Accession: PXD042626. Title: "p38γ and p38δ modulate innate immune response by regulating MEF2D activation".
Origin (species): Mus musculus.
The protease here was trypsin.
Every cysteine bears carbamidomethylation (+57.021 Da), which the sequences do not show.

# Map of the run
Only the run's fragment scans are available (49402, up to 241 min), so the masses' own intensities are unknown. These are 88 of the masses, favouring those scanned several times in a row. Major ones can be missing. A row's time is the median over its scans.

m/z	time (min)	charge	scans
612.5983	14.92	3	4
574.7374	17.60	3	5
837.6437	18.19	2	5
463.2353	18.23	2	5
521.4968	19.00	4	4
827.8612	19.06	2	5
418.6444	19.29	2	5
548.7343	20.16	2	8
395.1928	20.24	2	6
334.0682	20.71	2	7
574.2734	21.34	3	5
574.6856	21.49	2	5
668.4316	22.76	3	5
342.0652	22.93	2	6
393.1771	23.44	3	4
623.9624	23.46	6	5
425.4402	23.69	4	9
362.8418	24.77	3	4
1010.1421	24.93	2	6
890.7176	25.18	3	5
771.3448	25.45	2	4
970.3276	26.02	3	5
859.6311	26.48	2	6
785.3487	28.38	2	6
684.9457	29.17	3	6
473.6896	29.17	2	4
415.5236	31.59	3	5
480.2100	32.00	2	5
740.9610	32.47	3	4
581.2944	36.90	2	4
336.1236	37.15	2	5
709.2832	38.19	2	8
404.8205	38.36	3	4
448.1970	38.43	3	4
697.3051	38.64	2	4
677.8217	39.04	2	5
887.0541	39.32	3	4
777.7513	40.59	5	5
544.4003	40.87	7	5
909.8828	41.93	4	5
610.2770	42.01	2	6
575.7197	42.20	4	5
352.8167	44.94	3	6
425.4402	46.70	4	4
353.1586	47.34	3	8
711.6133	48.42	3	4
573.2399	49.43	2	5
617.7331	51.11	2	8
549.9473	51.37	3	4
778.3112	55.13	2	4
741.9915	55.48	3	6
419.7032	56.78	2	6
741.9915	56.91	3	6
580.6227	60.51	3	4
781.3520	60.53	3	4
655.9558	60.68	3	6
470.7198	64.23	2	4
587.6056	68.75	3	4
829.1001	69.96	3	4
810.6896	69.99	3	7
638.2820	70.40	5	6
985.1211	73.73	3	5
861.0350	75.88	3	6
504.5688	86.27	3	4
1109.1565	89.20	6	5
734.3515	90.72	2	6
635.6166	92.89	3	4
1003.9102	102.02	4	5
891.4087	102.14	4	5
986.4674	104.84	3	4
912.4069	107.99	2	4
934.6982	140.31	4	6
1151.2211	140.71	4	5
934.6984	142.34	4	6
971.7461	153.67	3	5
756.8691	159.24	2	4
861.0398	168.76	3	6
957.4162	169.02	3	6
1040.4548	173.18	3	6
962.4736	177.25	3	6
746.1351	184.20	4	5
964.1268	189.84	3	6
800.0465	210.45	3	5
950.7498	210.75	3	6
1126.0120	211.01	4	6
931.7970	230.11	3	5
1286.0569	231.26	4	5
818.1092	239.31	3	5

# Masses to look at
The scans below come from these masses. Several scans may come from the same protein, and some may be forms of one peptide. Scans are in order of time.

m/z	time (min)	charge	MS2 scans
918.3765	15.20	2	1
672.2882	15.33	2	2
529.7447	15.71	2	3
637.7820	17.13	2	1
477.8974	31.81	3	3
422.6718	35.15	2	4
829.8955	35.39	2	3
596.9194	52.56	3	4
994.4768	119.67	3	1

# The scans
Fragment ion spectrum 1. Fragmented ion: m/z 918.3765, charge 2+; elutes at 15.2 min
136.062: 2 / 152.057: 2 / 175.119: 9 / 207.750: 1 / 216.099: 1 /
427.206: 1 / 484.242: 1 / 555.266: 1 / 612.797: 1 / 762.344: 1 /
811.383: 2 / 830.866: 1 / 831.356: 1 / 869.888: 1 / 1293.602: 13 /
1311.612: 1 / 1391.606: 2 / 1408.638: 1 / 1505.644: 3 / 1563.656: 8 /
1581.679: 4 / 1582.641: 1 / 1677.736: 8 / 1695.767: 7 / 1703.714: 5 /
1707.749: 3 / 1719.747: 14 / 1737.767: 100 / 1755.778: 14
Rank 1: SQNDS[+79.9663]QERQQQHDR
P(correct): 0.95
From: Presenilin-1 (Psen1, P49769)
Annotation: {"y1": 175.12, "b2": 216.10, "y3": 427.21, "y7++": 484.24, "y4": 555.27, "y9++": 612.80, "y6": 811.38, "y10-H3PO4": 1293.60, "y11-H3PO4": 1408.64, "b13-H3PO4": 1563.66}

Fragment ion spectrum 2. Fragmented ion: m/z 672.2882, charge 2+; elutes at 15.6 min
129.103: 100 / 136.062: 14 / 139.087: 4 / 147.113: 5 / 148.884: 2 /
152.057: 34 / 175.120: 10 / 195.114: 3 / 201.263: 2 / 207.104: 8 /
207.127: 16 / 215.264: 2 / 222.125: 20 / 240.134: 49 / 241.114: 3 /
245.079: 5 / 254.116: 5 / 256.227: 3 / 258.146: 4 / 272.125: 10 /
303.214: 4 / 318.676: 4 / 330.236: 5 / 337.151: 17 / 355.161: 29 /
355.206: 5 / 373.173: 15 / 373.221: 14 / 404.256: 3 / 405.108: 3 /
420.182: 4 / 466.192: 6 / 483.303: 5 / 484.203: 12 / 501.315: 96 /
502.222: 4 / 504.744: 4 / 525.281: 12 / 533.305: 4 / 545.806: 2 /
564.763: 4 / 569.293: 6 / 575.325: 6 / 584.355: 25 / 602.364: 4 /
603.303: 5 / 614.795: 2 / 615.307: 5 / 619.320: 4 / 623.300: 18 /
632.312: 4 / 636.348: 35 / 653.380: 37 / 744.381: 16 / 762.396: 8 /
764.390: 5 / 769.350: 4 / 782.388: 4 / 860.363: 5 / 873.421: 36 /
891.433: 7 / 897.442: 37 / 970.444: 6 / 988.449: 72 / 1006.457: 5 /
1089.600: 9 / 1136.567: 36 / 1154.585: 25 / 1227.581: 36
Rank 1: EKDECT[+79.9663]PTRK
P(correct): 0.99
From: U2 snRNP-associated SURP motif-containing protein (U2surp, Q6NV83)
Annotation: {"y1-H2O": 129.10, "y1": 147.11, "b2-H2O": 240.13, "b2-NH3": 241.11, "b2": 258.15, "y2": 303.21, "b3-H2O": 355.16, "b3": 373.17, "y3": 404.26, "internal DEC": 405.11, "y4-H2O": 483.30, "b4-H2O": 484.20, "y4": 501.32, "b4": 502.22, "y5-H3PO4": 584.36, "precursor-H3PO4++": 623.30, "y6-H3PO4": 744.38, "y7-H3PO4": 873.42, "y8-H3PO4": 988.45}

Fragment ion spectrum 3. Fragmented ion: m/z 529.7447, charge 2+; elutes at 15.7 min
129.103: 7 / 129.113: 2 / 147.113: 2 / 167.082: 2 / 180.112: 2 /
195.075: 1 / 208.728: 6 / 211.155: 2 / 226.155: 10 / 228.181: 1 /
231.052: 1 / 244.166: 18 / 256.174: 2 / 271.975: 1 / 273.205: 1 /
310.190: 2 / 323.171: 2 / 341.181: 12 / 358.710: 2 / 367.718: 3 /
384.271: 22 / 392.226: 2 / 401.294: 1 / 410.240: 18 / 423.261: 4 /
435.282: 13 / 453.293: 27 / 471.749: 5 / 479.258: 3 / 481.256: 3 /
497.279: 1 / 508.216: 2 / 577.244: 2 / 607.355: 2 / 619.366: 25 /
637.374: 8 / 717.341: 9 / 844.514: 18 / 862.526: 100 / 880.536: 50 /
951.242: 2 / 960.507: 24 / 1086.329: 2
Rank 1: RVKS[+79.9663]PS[+79.9663]PK
P(correct): 0.99
From: U2 snRNP-associated SURP motif-containing protein (U2surp, Q6NV83)
Annotation: {"y1-H2O": 129.10, "a1": 129.11, "y1": 147.11, "y2-H2O": 226.16, "a2": 228.18, "y2": 244.17, "b2": 256.17, "b3": 384.27, "y4-H3PO4": 410.24, "b4-H3PO4": 453.29, "y4": 508.22, "y5-H3PO4": 577.24, "b6-H3PO4": 717.34}

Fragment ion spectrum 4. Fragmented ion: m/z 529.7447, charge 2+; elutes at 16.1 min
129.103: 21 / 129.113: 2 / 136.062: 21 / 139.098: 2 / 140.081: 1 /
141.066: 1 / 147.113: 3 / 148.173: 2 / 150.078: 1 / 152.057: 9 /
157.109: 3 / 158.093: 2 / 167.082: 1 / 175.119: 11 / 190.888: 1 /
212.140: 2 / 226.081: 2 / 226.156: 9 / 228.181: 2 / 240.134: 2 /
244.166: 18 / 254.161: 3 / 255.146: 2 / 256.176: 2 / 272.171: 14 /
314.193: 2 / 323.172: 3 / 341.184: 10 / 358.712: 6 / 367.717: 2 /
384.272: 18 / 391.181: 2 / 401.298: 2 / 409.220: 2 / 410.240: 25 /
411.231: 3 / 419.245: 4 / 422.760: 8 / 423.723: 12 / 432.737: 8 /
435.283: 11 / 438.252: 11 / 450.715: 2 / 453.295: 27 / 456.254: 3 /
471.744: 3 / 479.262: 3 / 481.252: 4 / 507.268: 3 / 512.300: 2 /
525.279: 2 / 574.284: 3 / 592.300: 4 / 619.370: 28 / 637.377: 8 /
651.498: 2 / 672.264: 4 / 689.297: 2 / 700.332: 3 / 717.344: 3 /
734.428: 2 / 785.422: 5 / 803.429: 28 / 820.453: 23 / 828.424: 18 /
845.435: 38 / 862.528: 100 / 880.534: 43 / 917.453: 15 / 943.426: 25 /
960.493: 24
The same precursor as scan 3 and at about the same time. The peaks in common include that scan's b2, b3, y1 and y2.
Rank 1: RVKS[+79.9663]PS[+79.9663]PK
P(correct): 0.90
From: U2 snRNP-associated SURP motif-containing protein (U2surp, Q6NV83)
Annotation: {"y1-H2O": 129.10, "a1": 129.11, "y1": 147.11, "y2-H2O": 226.16, "a2": 228.18, "y2": 244.17, "b2": 256.18, "b3": 384.27, "y4-H3PO4": 410.24, "b4-H3PO4": 453.30, "b6-H3PO4": 717.34}

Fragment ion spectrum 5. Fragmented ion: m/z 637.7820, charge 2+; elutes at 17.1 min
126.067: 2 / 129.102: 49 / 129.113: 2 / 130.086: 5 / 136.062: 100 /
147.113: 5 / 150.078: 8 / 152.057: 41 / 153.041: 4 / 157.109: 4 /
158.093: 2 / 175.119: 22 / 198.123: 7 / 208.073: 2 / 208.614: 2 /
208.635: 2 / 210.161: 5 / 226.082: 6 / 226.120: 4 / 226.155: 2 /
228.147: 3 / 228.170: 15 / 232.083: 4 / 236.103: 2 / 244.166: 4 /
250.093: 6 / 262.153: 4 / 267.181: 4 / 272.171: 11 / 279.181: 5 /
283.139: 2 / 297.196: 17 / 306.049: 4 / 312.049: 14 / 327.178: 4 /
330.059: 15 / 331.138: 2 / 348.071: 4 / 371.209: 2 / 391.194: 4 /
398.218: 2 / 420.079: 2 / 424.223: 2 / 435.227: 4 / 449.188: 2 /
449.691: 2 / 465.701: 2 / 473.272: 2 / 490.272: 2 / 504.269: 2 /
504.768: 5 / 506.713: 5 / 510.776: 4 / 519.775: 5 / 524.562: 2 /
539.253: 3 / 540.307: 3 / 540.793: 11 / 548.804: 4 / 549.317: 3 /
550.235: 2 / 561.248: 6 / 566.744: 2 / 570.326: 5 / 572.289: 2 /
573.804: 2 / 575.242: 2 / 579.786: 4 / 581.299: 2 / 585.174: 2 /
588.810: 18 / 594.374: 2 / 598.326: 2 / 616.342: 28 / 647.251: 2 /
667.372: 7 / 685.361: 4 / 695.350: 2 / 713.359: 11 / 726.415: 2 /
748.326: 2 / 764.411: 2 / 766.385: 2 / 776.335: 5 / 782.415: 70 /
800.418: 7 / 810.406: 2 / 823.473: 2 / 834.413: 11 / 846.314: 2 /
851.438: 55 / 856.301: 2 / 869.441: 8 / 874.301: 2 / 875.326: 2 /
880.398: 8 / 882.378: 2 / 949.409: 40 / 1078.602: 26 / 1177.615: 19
Rank 1: VKS[+79.9663]PS[+79.9663]PKSER
P(correct): 0.99
From: U2 snRNP-associated SURP motif-containing protein (U2surp, Q6NV83)
Annotation: {"imm R": 129.11, "y1-H2O": 157.11, "y1-NH3": 158.09, "y1": 175.12, "b2-H2O": 210.16, "b2": 228.17, "b3-H3PO4": 297.20, "y3": 391.19, "b5-H3PO4": 561.25, "y5-H2O": 598.33, "y5": 616.34, "y6-H3PO4": 685.36, "y7-H3PO4": 782.42, "y7": 880.40, "y8-H3PO4": 949.41}

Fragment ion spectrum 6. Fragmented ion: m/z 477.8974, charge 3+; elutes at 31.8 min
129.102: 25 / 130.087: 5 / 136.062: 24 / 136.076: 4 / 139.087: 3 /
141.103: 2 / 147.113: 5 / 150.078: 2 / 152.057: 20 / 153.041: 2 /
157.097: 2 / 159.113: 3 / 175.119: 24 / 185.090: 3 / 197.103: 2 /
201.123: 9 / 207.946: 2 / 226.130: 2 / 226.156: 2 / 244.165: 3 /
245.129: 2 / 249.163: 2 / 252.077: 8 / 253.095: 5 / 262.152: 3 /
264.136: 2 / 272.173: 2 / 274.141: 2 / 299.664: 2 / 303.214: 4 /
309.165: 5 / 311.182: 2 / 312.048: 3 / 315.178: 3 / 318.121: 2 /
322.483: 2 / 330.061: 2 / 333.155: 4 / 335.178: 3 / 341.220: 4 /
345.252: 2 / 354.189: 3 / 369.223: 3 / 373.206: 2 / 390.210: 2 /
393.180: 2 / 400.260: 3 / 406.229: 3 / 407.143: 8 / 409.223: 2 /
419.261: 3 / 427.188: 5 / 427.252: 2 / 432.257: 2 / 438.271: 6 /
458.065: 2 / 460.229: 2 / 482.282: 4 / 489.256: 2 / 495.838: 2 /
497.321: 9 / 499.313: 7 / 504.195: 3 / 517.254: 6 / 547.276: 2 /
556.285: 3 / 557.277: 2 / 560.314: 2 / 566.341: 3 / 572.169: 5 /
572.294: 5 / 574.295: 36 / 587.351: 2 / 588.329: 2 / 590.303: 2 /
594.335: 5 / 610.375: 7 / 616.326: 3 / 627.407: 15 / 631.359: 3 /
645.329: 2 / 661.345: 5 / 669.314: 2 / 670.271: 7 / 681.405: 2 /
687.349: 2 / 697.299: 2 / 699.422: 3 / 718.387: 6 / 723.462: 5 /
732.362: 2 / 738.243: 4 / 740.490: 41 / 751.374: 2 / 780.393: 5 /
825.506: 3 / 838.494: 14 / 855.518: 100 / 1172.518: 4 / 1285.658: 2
Rank 1: S[+79.9663]RQYVSAQEKR
P(correct): 0.90
From: GPI alpha-1,2-mannosyltransferase 3 (Pigb, Q9JJQ0)
Annotation: {"imm Y": 136.08, "y1": 175.12, "b2-H3PO4": 226.13, "y2": 303.21, "b3-H3PO4": 354.19, "y7++": 409.22, "y3": 432.26, "b4-H3PO4": 517.25, "y4": 560.31, "b5-H3PO4": 616.33, "y5": 631.36, "y6": 718.39}

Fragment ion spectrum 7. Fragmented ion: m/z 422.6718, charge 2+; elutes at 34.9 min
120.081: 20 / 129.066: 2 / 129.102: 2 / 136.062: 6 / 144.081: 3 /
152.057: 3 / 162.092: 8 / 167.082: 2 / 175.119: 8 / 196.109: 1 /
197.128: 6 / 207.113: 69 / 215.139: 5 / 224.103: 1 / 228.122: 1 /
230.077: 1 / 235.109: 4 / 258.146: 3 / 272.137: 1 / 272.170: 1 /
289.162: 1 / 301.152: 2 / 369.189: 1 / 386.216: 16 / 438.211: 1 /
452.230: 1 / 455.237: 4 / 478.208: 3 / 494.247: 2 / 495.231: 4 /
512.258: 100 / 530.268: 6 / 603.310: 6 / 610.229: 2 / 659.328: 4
Rank 1: SFGS[+79.9663]PNR
P(correct): 0.99
From: Cyclin-dependent kinase 7 (Cdk7, Q03147)
Annotation: {"imm F": 120.08, "y1": 175.12, "a2": 207.11, "y4-H3PO4++": 228.12, "b2": 235.11, "y2-NH3": 272.14, "y2": 289.16, "y3-NH3": 369.19, "y3": 386.22, "y4-H3PO4": 455.24, "y5-H3PO4": 512.26, "y5": 610.23, "y6-H3PO4": 659.33}

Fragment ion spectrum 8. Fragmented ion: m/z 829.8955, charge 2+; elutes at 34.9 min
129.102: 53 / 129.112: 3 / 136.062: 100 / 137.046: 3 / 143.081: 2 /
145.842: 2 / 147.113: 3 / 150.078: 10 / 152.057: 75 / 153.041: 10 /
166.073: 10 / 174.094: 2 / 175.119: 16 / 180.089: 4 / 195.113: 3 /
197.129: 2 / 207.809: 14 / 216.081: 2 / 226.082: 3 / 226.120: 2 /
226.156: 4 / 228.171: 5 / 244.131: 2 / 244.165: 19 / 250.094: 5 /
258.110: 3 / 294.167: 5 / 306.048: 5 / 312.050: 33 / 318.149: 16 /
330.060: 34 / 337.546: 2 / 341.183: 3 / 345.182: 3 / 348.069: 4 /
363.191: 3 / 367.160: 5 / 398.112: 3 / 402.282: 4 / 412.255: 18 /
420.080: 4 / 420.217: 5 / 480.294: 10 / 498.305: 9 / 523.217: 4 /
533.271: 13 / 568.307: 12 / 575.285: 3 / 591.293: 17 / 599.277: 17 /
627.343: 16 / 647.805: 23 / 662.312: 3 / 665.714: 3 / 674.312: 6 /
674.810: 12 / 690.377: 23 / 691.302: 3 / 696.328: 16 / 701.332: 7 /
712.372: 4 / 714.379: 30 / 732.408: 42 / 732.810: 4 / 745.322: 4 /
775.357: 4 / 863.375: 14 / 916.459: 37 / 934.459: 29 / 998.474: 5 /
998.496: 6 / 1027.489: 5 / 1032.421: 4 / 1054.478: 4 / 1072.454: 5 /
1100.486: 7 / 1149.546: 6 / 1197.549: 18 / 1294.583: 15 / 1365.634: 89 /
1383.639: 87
Rank 1: AAVKQEPPGDSS[+79.9663]PAPK
P(correct): 0.55
Competing matches: AAVKQEPPGDS[+79.9663]SPAPK (prob. 0.30)
Same sequence; the site is what is uncertain.
From: Class E basic helix-loop-helix protein 41 (Bhlhe41, Q99PV5)
Annotation (top candidate): {"y1-H2O": 129.10, "b2": 143.08, "y1": 147.11, "y2-H2O": 226.16, "y2": 244.17, "y4": 412.26, "b5-H2O": 480.29, "b5": 498.31, "y6-H3PO4": 568.31, "b12-H3PO4++": 575.29, "b6": 627.34, "y10-H3PO4": 934.46, "b12-H3PO4": 1149.55}

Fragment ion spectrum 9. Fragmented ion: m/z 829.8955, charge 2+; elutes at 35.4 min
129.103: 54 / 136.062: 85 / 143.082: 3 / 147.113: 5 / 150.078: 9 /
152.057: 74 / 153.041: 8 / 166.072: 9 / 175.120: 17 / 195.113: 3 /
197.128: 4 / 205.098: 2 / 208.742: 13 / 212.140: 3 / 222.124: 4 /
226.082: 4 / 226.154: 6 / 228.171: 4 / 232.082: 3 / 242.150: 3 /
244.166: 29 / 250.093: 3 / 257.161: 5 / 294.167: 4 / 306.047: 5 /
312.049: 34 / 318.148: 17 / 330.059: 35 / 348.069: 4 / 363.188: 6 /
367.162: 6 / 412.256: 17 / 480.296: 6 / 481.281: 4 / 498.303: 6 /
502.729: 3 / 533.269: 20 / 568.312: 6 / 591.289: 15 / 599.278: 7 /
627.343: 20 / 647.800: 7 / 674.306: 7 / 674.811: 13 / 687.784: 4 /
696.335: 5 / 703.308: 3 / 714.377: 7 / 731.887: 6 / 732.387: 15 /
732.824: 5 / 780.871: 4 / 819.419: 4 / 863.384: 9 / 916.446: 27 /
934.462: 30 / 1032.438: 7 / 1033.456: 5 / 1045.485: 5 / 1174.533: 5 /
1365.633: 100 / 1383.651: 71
Rank 1: AAVKQEPPGDSS[+79.9663]PAPK
P(correct): 0.70
Competing matches: AAVKQEPPGDS[+79.9663]SPAPK (prob. 0.20)
Same sequence; the site is what is uncertain.
From: Class E basic helix-loop-helix protein 41 (Bhlhe41, Q99PV5)
Annotation (top candidate): {"y1-H2O": 129.10, "b2": 143.08, "y1": 147.11, "y2-H2O": 226.15, "b3": 242.15, "y2": 244.17, "y4": 412.26, "b5-H2O": 480.30, "b5-NH3": 481.28, "b5": 498.30, "y6-H3PO4": 568.31, "b6": 627.34, "y10-H3PO4": 934.46, "y10": 1032.44}

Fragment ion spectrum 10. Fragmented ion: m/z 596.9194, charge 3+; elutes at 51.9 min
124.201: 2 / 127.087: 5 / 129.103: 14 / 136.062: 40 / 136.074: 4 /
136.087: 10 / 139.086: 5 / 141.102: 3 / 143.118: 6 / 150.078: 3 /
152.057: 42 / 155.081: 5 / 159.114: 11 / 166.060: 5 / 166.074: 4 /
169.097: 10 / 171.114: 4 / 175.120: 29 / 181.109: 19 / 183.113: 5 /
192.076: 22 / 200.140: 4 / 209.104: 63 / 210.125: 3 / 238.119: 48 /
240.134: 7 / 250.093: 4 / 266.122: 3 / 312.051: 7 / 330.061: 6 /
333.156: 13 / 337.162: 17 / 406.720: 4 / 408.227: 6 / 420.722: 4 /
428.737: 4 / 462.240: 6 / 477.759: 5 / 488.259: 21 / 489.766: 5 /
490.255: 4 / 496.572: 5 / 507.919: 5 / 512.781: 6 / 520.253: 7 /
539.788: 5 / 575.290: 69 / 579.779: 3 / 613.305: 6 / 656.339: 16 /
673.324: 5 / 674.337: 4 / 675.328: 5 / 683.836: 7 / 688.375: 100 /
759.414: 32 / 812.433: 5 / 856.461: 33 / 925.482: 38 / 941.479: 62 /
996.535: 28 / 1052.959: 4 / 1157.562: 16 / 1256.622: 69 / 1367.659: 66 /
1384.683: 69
Rank 1: no confident match

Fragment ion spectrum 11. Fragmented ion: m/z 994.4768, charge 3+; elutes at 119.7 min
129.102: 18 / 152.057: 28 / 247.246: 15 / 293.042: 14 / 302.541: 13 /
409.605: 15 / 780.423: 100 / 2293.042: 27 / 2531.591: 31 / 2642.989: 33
Rank 1: KKTEEVEVES[+79.9663]EEDPILEHPPENPVK
P(correct): 0.35
Competing matches: KKT[+79.9663]EEVEVESEEDPILEHPPENPVK (prob. 0.25)
Same sequence; the site is what is uncertain.
From: Protein IMPACT (Impact, O55091), if the peptide is right
Annotation (top candidate): {"b2++": 129.10, "y7": 780.42}

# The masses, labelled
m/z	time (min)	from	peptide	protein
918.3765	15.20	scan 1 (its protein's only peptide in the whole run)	SQNDS[+79.9663]QERQQQHDR	Psen1 (rests on one peptide)
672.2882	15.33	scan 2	EKDECT[+79.9663]PTRK	U2surp
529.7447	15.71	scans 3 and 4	RVKS[+79.9663]PS[+79.9663]PK	U2surp
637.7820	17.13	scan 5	VKS[+79.9663]PS[+79.9663]PKSER	U2surp
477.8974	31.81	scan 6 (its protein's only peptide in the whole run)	S[+79.9663]RQYVSAQEKR	Pigb (rests on one peptide)
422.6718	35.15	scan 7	SFGS[+79.9663]PNR	Cdk7
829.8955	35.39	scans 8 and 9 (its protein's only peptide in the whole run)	AAVKQEPPGDSS[+79.9663]PAPK (site uncertain)	Bhlhe41 (rests on one peptide)
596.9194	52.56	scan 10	unassigned	-
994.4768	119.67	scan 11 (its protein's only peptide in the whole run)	KKTEEVEVES[+79.9663]EEDPILEHPPENPVK (only a guess)	Impact, if the peptide is right (rests on one peptide)

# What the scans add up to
- Scans 2, 3, 4 and 5: 3 peptides of U2 snRNP-associated SURP motif-containing protein (U2surp, Q6NV83). These scans cover residues 914-923 and 943-953 of its 1029 residues.